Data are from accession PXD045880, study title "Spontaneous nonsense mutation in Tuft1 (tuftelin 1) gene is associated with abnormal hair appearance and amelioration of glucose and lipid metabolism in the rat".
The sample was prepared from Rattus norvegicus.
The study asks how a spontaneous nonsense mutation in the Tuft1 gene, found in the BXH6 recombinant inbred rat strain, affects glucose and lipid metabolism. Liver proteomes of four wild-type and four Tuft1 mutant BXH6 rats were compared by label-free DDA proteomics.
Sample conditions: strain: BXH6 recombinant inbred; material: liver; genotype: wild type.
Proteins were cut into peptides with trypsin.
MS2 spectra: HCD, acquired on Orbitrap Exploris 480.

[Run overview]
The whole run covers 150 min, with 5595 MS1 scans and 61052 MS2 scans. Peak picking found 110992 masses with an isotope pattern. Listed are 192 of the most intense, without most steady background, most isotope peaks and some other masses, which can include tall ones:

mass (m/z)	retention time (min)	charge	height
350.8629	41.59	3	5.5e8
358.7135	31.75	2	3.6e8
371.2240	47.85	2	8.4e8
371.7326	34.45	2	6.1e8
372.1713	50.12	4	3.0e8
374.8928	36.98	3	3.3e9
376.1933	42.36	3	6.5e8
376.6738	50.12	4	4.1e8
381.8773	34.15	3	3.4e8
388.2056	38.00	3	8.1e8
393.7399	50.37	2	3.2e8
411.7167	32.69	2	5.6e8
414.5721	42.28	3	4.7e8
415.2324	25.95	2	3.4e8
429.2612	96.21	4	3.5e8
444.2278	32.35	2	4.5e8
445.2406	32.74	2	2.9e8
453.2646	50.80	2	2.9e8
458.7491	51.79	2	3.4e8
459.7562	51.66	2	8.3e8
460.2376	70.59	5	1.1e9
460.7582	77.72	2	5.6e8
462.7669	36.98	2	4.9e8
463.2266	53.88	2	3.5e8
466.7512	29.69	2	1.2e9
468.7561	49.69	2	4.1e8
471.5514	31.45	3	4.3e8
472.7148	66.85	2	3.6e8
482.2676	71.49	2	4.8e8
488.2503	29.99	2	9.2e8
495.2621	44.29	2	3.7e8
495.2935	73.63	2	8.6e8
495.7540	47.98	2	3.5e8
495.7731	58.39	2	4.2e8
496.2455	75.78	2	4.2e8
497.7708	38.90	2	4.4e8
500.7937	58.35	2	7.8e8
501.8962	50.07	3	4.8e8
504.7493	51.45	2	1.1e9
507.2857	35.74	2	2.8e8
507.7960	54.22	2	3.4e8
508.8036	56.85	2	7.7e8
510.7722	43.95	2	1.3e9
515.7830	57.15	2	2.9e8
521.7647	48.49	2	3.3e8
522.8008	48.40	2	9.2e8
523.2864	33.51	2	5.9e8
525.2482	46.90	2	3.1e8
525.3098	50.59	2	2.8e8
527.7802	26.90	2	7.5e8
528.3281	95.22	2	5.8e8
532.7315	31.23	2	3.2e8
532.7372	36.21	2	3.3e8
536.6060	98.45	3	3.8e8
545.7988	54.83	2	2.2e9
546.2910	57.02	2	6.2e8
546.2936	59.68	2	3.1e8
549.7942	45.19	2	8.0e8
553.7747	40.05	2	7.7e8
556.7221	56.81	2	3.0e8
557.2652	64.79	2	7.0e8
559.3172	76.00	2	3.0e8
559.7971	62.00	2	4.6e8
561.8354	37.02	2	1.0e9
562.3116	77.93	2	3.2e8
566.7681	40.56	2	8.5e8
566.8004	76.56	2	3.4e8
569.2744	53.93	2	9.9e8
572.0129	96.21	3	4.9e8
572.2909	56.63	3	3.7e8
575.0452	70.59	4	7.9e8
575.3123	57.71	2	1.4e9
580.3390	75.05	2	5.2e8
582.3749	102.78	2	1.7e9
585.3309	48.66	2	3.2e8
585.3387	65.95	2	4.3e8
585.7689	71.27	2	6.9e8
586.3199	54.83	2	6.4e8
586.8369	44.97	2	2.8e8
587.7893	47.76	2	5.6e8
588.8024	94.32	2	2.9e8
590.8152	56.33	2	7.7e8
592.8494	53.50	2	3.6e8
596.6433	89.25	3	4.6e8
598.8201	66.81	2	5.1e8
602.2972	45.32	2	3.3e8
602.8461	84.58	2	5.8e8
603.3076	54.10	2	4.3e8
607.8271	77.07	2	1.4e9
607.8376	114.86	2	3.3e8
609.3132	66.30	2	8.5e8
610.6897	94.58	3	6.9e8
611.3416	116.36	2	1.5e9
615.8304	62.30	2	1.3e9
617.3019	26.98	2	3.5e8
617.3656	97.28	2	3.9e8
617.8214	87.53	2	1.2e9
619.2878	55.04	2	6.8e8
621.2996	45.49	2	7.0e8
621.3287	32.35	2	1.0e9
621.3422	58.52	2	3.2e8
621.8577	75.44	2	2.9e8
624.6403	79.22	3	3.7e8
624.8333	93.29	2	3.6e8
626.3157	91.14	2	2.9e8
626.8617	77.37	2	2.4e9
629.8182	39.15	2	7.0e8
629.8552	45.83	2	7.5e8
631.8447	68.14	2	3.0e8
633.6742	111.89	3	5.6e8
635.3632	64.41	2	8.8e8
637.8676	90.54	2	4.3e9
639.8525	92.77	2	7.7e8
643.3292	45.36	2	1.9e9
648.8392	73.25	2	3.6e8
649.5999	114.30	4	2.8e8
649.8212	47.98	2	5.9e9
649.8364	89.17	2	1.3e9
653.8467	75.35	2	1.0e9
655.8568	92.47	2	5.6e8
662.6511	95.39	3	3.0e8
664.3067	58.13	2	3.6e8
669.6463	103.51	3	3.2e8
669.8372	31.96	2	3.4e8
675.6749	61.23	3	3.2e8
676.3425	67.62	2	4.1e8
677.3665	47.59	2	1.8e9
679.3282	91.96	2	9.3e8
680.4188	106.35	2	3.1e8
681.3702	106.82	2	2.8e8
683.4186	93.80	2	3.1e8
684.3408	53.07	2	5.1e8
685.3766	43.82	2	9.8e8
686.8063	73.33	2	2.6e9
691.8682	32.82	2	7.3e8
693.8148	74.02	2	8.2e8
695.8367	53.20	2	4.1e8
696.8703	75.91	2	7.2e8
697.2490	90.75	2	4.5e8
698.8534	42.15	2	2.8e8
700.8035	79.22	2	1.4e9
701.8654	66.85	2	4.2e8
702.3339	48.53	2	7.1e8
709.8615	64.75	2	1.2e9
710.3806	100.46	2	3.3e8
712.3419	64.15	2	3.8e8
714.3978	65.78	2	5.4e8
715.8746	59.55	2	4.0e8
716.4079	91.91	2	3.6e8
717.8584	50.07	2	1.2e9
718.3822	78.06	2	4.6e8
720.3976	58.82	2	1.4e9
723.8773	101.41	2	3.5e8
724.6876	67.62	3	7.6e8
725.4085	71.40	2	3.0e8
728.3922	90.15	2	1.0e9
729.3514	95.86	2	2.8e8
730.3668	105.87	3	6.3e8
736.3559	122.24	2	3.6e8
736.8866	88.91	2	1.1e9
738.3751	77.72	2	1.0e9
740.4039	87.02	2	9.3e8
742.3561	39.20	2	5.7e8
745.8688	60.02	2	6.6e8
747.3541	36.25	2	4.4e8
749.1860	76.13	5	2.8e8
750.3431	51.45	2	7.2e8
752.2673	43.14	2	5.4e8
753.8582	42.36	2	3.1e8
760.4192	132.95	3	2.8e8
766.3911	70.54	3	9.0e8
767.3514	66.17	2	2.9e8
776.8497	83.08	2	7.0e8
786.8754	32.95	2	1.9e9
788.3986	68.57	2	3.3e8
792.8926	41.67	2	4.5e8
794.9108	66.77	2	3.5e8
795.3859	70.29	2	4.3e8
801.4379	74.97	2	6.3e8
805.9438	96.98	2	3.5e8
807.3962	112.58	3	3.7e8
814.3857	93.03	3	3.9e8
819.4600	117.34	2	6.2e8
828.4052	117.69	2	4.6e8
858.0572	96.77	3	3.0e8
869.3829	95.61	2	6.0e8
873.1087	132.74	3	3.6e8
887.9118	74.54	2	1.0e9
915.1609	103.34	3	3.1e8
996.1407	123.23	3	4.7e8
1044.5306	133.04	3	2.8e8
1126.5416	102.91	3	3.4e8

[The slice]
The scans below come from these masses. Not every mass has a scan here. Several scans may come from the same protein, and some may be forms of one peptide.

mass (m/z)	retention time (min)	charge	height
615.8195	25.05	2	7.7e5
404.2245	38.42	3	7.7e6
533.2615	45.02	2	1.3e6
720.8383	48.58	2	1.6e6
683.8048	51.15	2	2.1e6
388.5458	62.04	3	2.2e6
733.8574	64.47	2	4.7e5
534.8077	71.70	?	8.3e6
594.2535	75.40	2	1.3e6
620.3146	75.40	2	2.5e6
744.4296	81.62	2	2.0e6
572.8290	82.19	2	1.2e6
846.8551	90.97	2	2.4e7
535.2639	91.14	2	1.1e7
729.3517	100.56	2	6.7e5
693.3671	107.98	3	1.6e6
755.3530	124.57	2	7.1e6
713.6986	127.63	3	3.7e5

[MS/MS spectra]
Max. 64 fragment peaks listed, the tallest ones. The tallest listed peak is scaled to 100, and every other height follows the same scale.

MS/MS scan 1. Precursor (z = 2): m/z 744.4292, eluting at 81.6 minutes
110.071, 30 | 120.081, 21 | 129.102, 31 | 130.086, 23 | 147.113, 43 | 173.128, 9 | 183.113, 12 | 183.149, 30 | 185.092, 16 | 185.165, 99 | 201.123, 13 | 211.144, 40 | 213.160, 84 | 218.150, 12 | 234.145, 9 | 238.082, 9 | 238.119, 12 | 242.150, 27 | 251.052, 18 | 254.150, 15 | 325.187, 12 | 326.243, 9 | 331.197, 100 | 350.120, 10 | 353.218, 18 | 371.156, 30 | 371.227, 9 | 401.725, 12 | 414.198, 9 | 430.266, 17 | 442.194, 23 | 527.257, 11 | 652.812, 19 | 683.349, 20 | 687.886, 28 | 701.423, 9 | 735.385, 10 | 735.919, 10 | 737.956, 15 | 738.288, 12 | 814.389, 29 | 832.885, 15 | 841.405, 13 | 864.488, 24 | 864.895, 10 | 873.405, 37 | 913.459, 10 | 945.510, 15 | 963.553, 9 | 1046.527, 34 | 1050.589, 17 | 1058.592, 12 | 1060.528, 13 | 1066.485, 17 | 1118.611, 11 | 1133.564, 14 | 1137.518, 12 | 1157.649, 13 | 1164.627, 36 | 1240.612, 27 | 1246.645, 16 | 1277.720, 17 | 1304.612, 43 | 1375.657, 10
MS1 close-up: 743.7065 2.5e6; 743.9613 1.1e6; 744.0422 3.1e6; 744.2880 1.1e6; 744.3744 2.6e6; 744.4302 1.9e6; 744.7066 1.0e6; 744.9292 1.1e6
Peptide call: LPINSVYTGIVPSK [very strong, 99%]
Fragment assignments:
147.113: y1
234.145: y2
331.197: y3
430.266: y4
701.423: y7
864.488: y8
963.553: y9
1050.589: y10
1164.627: y11
1277.720: y12
687.886: y13(2+)
211.144: b2
945.510: b9
1058.592: b10
1157.649: b11
129.102: y1-18
130.086: y1-17
183.149: a2
735.919: parent-17(2+)
325.187: int. PIN
371.227: int. TGIV

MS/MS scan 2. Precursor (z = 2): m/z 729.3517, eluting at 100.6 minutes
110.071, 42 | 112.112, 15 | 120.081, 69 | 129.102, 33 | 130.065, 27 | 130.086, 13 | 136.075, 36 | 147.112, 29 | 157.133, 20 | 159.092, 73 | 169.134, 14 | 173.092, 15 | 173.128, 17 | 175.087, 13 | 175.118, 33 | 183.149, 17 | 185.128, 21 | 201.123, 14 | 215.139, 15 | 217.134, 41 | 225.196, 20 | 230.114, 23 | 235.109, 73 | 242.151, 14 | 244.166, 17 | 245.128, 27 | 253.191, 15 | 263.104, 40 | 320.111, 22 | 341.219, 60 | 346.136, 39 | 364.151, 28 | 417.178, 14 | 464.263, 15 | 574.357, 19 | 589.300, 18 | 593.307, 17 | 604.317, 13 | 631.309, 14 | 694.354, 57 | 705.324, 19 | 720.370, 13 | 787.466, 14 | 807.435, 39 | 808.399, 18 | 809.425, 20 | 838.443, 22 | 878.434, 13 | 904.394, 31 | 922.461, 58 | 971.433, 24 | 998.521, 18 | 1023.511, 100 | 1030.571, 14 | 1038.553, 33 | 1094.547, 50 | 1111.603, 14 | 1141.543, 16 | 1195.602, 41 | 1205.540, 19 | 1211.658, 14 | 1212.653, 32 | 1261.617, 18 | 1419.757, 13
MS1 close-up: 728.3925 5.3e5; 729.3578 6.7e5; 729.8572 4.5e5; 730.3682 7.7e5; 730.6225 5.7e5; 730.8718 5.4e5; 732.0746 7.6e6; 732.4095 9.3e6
Peptide call: DFTATDLTEFAAR [very strong, 99%]
Fragment assignments:
175.118: y1
464.263: y4
593.307: y5
694.354: y6
807.435: y7
922.461: y8
1023.511: y9
1094.547: y10
1195.602: y11
263.104: b2
364.151: b3
589.300: y11-18(2+)
346.136: b3-18
417.178: b4-18
235.109: a2
120.081: imm. F

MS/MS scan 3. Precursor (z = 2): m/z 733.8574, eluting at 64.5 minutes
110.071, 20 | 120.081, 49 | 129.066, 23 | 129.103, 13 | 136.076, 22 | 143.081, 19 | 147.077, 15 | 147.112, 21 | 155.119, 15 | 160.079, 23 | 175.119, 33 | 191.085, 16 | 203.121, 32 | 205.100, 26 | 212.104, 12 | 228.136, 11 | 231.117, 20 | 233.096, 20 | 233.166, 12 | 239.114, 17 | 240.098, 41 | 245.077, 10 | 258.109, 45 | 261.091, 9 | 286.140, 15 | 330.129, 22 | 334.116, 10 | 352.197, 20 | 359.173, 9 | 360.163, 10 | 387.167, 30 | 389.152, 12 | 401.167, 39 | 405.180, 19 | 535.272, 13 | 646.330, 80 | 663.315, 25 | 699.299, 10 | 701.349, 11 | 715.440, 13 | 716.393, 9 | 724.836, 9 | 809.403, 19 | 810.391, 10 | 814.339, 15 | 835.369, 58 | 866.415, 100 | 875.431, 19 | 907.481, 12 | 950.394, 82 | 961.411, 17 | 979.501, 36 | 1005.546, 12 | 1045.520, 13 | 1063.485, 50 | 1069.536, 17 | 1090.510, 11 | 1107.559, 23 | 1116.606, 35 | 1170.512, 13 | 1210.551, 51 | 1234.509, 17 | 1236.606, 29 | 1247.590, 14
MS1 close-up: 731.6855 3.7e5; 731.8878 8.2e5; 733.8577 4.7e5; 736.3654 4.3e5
Peptide call: VMEQLGYPNPYR [very strong, 99%]
Fragment assignments:
175.119: y1
646.330: y5
809.403: y6
866.415: y7
979.501: y8
1107.559: y9
1236.606: y10
231.117: b2
360.163: b3
203.121: a2
389.152: int. MEQ
136.076: imm. Y

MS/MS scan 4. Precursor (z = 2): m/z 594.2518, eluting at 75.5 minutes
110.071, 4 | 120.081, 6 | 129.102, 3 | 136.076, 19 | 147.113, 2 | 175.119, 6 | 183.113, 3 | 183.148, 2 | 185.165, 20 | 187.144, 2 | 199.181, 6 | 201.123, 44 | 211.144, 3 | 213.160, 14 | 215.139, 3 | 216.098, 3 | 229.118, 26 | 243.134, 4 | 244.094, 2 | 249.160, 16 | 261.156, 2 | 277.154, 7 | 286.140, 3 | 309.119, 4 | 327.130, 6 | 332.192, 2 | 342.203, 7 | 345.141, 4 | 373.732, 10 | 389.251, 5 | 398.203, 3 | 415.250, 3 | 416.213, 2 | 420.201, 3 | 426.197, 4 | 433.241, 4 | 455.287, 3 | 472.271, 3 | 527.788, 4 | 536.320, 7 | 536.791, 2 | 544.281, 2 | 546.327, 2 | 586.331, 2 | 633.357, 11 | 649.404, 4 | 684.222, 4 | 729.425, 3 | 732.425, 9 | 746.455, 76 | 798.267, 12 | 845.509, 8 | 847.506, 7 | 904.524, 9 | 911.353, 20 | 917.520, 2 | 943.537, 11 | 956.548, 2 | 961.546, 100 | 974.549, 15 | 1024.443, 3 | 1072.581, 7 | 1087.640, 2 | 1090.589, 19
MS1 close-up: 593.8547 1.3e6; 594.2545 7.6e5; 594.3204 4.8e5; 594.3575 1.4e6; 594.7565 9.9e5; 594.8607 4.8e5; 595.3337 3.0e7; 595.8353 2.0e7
Peptide call: YLLNC(+45.99)DNMR [strong, 90%]
Fragment assignments:
175.119: y1
420.201: y3
684.222: y5
798.267: y6
911.353: y7
1024.443: y8
277.154: b2
249.160: a2
136.076: imm. Y
Likely also present: VLELVSITANK (2+, m/z 593.86): y1 147.113, b2 213.160, y2 261.156, y3 332.192, b3 342.203, y4 433.241, b4 455.287, y5 546.327, y6 633.357, y7 732.425, y8 845.509, y9 974.549, y10 1087.640

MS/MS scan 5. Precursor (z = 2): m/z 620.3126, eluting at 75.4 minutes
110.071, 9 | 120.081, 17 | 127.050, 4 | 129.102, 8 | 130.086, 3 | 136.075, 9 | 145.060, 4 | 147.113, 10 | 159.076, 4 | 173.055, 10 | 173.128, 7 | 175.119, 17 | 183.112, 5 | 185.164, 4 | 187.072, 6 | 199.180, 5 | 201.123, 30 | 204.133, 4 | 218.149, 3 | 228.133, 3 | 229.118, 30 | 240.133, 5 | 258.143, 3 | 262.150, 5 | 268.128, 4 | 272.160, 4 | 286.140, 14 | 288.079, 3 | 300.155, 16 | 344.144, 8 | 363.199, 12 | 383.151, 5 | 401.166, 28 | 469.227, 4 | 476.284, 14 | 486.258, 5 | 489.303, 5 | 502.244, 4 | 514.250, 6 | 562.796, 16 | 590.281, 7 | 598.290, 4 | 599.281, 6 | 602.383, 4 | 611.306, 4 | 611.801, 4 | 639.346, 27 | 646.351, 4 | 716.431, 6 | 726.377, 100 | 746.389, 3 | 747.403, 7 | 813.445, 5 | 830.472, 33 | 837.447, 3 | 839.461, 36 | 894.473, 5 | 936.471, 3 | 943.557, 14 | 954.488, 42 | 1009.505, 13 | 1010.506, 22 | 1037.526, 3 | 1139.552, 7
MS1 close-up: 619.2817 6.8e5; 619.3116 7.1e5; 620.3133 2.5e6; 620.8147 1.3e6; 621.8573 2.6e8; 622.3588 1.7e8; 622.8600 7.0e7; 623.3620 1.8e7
Peptide call: GDLDISYITSR [very strong, 99%]
Fragment assignments:
175.119: y1
262.150: y2
363.199: y3
476.284: y4
639.346: y5
726.377: y6
839.461: y7
954.488: y8
173.055: b2
286.140: b3
401.166: b4
514.250: b5
936.471: y8-18
268.128: b3-18
383.151: b4-18
145.060: a2
258.143: a3
486.258: a5
611.306: parent-18(2+)
611.801: parent-17(2+)
173.128: int. IS-28
183.112: int. IS-18
201.123: int. IS
229.118: int. DL
344.144: int. DLD
136.075: imm. Y

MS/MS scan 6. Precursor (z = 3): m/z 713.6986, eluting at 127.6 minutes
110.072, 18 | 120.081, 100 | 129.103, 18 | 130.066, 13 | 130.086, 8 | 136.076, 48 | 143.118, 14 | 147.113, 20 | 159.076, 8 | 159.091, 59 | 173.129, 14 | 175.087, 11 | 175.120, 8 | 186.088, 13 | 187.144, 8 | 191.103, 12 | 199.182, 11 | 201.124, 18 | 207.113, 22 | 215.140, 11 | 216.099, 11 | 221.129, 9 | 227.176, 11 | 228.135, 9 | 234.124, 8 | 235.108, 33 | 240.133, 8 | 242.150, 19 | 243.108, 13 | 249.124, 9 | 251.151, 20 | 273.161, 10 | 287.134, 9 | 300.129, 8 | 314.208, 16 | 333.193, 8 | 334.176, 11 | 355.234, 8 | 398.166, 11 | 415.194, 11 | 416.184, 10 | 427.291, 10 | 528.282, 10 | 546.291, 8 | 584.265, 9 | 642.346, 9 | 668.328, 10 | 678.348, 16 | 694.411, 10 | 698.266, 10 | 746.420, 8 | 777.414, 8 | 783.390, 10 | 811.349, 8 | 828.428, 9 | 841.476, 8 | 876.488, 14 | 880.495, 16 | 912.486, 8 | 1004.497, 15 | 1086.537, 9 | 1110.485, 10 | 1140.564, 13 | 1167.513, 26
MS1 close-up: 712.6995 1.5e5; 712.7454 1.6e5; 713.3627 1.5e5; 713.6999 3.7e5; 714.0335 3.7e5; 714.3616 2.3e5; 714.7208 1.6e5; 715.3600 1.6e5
Peptide call: YAVGSAC(+45.99)IGGGQGISLIIQNTA [strong, 90%]
Fragment assignments:
191.103: y2
546.291: y5
235.108: b2
334.176: b3
698.266: b7
811.349: b8
1110.485: b12
287.134: y3-18
415.194: y4-18
416.184: y4-17
528.282: y5-18
642.346: y6-17
841.476: y8-18
207.113: a2
216.099: int. GSA
228.135: int. AVG
243.108: int. GGQ
300.129: int. GGGQ
314.208: int. ISL
355.234: int. IIQ
427.291: int. ISLI
136.076: imm. Y

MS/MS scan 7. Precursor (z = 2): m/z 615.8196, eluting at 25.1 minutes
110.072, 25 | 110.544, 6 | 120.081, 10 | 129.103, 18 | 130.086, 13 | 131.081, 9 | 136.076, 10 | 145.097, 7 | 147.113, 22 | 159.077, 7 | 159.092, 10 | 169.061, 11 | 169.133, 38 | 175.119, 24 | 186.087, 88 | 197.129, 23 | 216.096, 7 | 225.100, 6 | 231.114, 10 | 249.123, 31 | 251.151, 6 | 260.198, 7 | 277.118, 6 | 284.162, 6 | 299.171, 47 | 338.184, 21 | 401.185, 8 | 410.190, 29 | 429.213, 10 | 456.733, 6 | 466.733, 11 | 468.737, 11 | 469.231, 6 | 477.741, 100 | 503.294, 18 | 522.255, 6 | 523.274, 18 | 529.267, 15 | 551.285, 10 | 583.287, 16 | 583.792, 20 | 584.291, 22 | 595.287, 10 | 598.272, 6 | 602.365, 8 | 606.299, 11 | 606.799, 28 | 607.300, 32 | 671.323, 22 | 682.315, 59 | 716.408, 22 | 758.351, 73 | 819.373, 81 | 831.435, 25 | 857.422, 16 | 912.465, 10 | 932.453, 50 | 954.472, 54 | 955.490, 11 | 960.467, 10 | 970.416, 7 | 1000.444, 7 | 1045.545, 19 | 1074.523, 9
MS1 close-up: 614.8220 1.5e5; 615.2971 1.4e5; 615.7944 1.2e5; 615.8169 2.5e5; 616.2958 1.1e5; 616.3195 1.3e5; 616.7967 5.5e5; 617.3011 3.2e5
Peptide call: GQILHSQEYR [very strong, 99%]
Fragment assignments:
175.119: y1
338.184: y2
595.287: y4
682.315: y5
819.373: y6
410.190: y6(2+)
932.453: y7
466.733: y7(2+)
1045.545: y8
523.274: y8(2+)
186.087: b2
299.171: b3
401.185: y6-18(2+)
169.061: b2-17
607.300: parent-17(2+)
216.096: int. SQ
225.100: int. HS
251.151: int. LH
110.072: imm. H
136.076: imm. Y

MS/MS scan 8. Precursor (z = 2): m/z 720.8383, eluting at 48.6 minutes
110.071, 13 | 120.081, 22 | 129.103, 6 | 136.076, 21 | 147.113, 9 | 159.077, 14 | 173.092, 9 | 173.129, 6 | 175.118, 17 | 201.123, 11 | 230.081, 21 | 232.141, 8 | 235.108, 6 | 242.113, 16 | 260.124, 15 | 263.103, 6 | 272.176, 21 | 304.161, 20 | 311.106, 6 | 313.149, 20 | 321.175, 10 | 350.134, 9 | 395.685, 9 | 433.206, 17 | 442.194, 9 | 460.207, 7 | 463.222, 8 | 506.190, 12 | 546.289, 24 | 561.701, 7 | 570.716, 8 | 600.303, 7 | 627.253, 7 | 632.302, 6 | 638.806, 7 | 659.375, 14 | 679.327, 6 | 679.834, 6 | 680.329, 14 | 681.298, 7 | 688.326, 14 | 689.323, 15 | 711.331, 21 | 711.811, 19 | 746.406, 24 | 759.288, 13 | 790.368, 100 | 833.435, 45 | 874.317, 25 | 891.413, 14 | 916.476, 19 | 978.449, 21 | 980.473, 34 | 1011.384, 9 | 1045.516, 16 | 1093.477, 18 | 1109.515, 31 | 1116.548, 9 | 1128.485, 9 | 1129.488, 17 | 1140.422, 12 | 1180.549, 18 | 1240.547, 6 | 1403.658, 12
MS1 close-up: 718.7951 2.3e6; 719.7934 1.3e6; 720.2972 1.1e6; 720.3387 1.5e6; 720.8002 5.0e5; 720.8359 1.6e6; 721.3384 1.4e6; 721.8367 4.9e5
Peptide call: LSFDSTPASSTDGR [very strong, 98%]
Fragment assignments:
175.118: y1
232.141: y2
790.368: y8
395.685: y8(2+)
891.413: y9
978.449: y10
1093.477: y11
1240.547: y12
201.123: b2
463.222: b4
173.129: a2
350.134: int. SFD
120.081: imm. F
Likely also present: TGTAEM(+15.99)SSILEER (2+, m/z 720.34): b2 159.077, b3 260.124, y2 304.161, y3 433.206, b5 460.207, y4 546.289, y5 659.375, y6 746.406, y7 833.435, y8 980.473, y9 1109.515, y10 1180.549

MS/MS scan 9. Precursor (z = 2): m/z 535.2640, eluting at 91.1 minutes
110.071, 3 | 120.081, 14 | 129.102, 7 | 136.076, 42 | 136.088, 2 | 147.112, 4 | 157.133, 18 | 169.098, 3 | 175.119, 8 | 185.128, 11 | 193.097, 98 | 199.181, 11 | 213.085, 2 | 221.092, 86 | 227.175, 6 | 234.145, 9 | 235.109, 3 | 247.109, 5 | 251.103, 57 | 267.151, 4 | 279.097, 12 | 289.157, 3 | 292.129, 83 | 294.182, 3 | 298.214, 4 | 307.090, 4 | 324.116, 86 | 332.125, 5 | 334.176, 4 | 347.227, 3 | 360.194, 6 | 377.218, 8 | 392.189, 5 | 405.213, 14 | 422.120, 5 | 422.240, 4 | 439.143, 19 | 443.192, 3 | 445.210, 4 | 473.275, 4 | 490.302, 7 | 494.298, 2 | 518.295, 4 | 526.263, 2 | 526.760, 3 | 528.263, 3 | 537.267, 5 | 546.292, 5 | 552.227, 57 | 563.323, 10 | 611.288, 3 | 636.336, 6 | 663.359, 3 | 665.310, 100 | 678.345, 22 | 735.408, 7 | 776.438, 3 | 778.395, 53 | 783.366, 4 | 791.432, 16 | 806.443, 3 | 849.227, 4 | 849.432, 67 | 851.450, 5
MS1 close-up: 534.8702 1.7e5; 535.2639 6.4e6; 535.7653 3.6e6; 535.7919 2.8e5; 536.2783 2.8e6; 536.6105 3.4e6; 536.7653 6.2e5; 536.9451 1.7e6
Peptide call: GYALLIDC(+45.99)R [very strong, 99%]
Fragment assignments:
175.119: y1
324.116: y2
439.143: y3
552.227: y4
665.310: y5
778.395: y6
849.432: y7
221.092: b2
292.129: b3
405.213: b4
518.295: b5
307.090: y2-17
422.120: y3-17
193.097: a2
377.218: a4
490.302: a5
157.133: int. AL-28
185.128: int. AL
199.181: int. LL-28
227.175: int. LL
235.109: int. YA
298.214: int. ALL
136.076: imm. Y

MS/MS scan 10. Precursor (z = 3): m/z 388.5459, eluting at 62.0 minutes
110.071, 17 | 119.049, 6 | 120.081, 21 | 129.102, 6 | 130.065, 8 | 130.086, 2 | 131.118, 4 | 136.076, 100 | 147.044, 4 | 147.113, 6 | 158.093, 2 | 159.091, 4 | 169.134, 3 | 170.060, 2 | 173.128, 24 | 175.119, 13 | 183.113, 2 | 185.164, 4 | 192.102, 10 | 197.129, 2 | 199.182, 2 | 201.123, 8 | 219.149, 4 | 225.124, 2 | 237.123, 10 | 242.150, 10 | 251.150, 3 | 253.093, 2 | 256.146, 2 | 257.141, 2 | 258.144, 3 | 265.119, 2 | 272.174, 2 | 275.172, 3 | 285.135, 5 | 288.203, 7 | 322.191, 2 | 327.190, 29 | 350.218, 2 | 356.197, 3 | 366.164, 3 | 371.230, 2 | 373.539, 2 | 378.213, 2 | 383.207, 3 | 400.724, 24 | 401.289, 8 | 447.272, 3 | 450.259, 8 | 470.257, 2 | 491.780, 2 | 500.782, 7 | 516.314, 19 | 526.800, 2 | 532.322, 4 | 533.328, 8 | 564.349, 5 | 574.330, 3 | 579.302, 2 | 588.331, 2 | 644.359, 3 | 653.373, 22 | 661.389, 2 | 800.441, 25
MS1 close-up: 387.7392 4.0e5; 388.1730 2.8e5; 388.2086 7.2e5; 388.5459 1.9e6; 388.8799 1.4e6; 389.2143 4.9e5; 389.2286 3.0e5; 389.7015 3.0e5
Peptide call: YTVFHDLIR [very strong, 99%]
Fragment assignments:
175.119: y1
288.203: y2
401.289: y3
516.314: y4
653.373: y5
327.190: y5(2+)
800.441: y6
400.724: y6(2+)
450.259: y7(2+)
500.782: y8(2+)
265.119: b2
158.093: y1-17
491.780: y8-18(2+)
237.123: a2
173.128: int. TV-28
183.113: int. TV-18
201.123: int. TV
253.093: int. HD
257.141: int. FH-28
285.135: int. FH
110.071: imm. H
120.081: imm. F
136.076: imm. Y

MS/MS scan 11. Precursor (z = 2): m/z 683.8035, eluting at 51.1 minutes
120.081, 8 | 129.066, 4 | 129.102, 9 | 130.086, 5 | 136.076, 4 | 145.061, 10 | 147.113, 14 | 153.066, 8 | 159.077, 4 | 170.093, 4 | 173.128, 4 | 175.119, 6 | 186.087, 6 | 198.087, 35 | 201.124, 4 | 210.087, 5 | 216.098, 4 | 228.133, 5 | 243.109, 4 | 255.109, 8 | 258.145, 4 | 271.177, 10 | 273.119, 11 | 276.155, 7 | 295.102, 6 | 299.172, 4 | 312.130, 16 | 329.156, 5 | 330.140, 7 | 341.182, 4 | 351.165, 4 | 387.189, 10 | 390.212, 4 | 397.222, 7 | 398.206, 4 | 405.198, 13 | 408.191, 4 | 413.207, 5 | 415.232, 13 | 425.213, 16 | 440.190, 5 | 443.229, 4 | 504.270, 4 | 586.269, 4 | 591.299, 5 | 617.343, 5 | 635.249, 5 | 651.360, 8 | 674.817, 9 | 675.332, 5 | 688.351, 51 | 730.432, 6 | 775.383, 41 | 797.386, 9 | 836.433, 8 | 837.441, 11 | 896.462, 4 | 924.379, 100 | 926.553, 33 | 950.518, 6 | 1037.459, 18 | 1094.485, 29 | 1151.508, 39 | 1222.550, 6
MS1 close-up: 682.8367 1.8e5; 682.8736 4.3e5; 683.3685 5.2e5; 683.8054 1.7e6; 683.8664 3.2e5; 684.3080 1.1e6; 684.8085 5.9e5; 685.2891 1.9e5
Peptide call: GSAGGLC(+45.99)SPSVEEK [very strong, 99%]
Fragment assignments:
147.113: y1
276.155: y2
405.198: y3
504.270: y4
591.299: y5
688.351: y6
775.383: y7
924.379: y8
1037.459: y9
1094.485: y10
1151.508: y11
1222.550: y12
145.061: b2
216.098: b3
273.119: b4
330.140: b5
443.229: b6
129.102: y1-18
130.086: y1-17
258.145: y2-18
387.189: y3-18
198.087: b3-18
255.109: b4-18
312.130: b5-18
425.213: b6-18
415.232: a6
129.066: int. AG
159.077: int. SA
186.087: int. AGG
228.133: int. GGL
299.172: int. AGGL

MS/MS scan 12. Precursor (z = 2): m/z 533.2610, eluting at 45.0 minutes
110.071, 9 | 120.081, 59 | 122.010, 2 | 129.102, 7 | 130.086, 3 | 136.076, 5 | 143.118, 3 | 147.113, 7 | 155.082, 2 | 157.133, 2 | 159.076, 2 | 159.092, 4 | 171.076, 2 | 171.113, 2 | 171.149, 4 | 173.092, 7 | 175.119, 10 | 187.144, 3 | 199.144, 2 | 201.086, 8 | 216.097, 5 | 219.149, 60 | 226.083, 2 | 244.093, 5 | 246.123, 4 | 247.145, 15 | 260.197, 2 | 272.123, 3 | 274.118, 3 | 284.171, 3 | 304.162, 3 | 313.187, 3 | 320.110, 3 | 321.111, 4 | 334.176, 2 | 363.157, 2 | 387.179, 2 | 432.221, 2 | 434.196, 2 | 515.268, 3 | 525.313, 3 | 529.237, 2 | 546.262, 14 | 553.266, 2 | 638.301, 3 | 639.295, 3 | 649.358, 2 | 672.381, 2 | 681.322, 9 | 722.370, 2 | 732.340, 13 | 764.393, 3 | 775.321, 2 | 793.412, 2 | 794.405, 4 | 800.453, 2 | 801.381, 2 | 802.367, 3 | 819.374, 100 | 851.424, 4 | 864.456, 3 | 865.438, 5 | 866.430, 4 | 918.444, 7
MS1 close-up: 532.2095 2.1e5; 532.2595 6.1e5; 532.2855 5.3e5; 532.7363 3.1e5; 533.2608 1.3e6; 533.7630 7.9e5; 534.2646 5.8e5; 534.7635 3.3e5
Peptide call: FVSWNQER [very strong, 98%]
Fragment assignments:
175.119: y1
304.162: y2
432.221: y3
546.262: y4
732.340: y5
819.374: y6
918.444: y7
247.145: b2
334.176: b3
529.237: y4-17
219.149: a2
246.123: int. SW-28
274.118: int. SW
120.081: imm. F
159.092: imm. W

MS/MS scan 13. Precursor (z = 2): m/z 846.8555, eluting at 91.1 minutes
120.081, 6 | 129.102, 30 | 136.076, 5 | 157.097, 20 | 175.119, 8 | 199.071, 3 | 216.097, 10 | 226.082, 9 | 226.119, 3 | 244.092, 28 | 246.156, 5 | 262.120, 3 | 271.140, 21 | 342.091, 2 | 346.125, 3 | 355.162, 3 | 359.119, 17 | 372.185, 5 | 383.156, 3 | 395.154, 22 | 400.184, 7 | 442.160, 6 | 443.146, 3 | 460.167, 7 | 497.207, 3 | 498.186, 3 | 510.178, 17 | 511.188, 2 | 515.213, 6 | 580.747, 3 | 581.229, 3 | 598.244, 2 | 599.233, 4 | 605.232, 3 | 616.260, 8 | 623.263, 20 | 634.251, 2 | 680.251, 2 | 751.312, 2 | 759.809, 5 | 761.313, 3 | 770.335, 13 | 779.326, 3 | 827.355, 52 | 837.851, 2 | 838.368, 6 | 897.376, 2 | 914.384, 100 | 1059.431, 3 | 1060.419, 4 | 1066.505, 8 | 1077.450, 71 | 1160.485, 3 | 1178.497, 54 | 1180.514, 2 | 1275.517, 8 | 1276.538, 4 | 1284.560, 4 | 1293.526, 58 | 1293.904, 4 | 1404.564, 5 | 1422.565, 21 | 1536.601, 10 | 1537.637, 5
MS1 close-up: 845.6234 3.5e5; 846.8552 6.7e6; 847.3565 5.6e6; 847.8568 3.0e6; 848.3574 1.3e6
Peptide call: GVNEDTYSGFLDC(+45.99)AR [very strong, 99%]
Fragment assignments:
175.119: y1
246.156: y2
395.154: y3
510.178: y4
623.263: y5
770.335: y6
827.355: y7
914.384: y8
1077.450: y9
1178.497: y10
1293.526: y11
1422.565: y12
1536.601: y13
157.097: b2
271.140: b3
400.184: b4
515.213: b5
616.260: b6
779.326: b7
1059.431: y9-18
1060.419: y9-17
1160.485: y10-18
580.747: y10-18(2+)
1275.517: y11-18
1404.564: y12-18
759.809: y13-18(2+)
383.156: b4-17
497.207: b5-18
498.186: b5-17
598.244: b6-18
599.233: b6-17
761.313: b7-18
129.102: a2
837.851: parent-18(2+)
216.097: int. NE-28
226.082: int. NE-18
244.092: int. NE
346.125: int. EDT
359.119: int. NED
460.167: int. NEDT
120.081: imm. F
136.076: imm. Y

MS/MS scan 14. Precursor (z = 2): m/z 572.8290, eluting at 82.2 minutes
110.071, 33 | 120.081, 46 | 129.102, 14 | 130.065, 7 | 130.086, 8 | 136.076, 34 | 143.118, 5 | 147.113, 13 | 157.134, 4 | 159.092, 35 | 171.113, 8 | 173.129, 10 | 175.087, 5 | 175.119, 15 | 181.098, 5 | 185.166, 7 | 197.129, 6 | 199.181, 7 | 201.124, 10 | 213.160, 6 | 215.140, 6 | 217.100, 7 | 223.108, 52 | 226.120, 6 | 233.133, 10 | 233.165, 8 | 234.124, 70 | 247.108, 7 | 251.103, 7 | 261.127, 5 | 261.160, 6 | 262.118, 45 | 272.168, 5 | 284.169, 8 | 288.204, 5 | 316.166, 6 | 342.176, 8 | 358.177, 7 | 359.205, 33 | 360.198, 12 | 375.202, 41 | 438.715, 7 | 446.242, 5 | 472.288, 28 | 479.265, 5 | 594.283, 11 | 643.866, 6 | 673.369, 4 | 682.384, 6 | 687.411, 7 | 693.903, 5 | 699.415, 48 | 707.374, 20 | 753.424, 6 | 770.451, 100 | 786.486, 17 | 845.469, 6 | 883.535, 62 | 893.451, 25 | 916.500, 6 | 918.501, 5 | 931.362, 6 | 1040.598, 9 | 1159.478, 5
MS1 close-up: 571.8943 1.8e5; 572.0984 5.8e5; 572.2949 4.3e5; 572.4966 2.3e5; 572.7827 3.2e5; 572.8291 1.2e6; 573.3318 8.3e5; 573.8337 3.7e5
Peptide call: NFLAQVLPSR [very strong, 99%]
Fragment assignments:
175.119: y1
359.205: y3
472.288: y4
699.415: y6
770.451: y7
883.535: y8
262.118: b2
375.202: b3
446.242: b4
673.369: b6
342.176: y3-17
682.384: y6-17
753.424: y7-17
358.177: b3-17
234.124: a2
185.166: int. VL-28
213.160: int. VL
233.165: int. FL-28
261.160: int. FL
120.081: imm. F

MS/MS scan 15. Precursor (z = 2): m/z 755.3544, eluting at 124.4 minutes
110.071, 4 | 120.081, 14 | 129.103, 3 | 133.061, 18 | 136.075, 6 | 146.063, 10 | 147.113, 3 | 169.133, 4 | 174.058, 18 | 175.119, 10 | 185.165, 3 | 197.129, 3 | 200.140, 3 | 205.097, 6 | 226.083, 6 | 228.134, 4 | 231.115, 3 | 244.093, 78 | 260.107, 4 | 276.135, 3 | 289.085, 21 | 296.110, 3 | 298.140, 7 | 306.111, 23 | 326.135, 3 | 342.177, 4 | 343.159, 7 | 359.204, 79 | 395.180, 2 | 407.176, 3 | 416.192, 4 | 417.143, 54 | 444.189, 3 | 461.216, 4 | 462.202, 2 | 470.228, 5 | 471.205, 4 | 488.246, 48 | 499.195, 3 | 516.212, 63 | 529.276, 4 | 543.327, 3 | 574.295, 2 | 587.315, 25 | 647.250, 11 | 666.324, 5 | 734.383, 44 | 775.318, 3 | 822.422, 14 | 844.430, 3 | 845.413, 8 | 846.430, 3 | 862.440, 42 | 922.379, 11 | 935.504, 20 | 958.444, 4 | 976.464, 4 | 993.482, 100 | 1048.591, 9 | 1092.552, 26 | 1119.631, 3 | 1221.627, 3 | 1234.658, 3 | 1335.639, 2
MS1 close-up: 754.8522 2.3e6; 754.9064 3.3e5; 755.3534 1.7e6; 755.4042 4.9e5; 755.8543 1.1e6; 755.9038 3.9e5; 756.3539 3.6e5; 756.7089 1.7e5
Peptide call: (+42.01)-MDQVM(+15.99)LFVEPSR [very strong, 99%]
Fragment assignments:
175.119: y1
359.204: y3
488.246: y4
587.315: y5
734.383: y6
1221.627: y10
174.058: b1
289.085: b2
417.143: b3
516.212: b4
342.177: y3-17
146.063: a1
200.140: int. QV-28
228.134: int. QV
244.093: int. DQ
343.159: int. DQV
120.081: imm. F

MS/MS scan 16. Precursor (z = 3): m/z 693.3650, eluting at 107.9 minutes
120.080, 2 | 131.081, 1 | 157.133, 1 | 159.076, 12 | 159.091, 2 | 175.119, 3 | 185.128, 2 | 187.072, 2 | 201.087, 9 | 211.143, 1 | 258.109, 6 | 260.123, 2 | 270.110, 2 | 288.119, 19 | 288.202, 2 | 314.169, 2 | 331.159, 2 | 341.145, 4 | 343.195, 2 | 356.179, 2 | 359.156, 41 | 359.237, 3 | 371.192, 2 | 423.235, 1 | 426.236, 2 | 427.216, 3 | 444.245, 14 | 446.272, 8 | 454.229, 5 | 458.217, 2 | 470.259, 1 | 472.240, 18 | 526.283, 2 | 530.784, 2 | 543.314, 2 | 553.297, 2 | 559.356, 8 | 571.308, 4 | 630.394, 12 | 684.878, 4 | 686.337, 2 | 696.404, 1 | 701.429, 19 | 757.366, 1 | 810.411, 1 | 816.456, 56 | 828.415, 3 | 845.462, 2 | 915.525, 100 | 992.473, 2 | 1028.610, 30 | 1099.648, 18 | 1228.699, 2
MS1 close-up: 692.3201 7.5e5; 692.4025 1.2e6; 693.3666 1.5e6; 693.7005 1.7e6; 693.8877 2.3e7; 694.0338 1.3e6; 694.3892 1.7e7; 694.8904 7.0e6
Peptide call: WPTHPLLIQC(+45.99)FADHILK [weak, 60%]; else other [weak, 40%]
Fragment assignments:
696.404: y6
992.473: y8
845.462: b7
423.235: b7(2+)
120.080: imm. F
159.091: imm. W
Likely also present: TGEAIVDAALSALR (2+, m/z 693.89): b2 159.076, y1 175.119, b3 288.119, y2 288.202, b4 359.156, y4 446.272, b5 472.240, y5 559.356, b6 571.308, y6 630.394, b7 686.337, y7 701.429, y8 816.456, b9 828.415, y9 915.525, y10 1028.610, y11 1099.648

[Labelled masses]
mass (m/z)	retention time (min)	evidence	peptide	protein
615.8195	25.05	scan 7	GQILHSQEYR	Fmo4
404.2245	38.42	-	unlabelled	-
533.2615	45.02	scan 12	FVSWNQER	Fmo4
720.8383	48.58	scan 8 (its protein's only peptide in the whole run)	LSFDSTPASSTDGR	Cdc42ep1 (rests on one peptide)
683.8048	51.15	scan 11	GSAGGLC(+45.99)SPSVEEK	Bri3bp
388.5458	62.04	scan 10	YTVFHDLIR	Gak
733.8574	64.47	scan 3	VMEQLGYPNPYR	Fech
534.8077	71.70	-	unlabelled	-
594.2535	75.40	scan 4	YLLNC(+45.99)DNMR	Pitrm1
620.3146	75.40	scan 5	GDLDISYITSR	Gak
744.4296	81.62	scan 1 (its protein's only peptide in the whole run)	LPINSVYTGIVPSK	Mavs (rests on one peptide)
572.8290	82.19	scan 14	NFLAQVLPSR	Fmo4
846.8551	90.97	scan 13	GVNEDTYSGFLDC(+45.99)AR	Slc25a22
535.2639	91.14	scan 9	GYALLIDC(+45.99)R	Galk1
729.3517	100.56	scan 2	DFTATDLTEFAAR	Acaa2
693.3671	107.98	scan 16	WPTHPLLIQC(+45.99)FADHILK (uncertain)	Fech, if the peptide is right
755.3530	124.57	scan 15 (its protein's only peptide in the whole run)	(+42.01)-MDQVM(+15.99)LFVEPSR	Sec61gl2 (rests on one peptide)
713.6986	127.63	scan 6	YAVGSAC(+45.99)IGGGQGISLIIQNTA	Acaa2

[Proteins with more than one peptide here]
- Scans 2 and 6: 2 peptides of 3-ketoacyl-CoA thiolase, mitochondrial (Acaa2, P13437). These scans cover residues 26-38 and 376-397 of its 397 residues.
- Scans 5 and 10: 2 peptides of Cyclin-G-associated kinase (Gak, P97874). These scans cover residues 285-293 and 404-414 of its 1305 residues.
- Scans 7, 12 and 14: 3 peptides of Dimethylaniline monooxygenase [N-oxide-forming] 4 (Fmo4, Q8K4B7). These scans cover residues 168-177 and 240-257 of its 560 residues.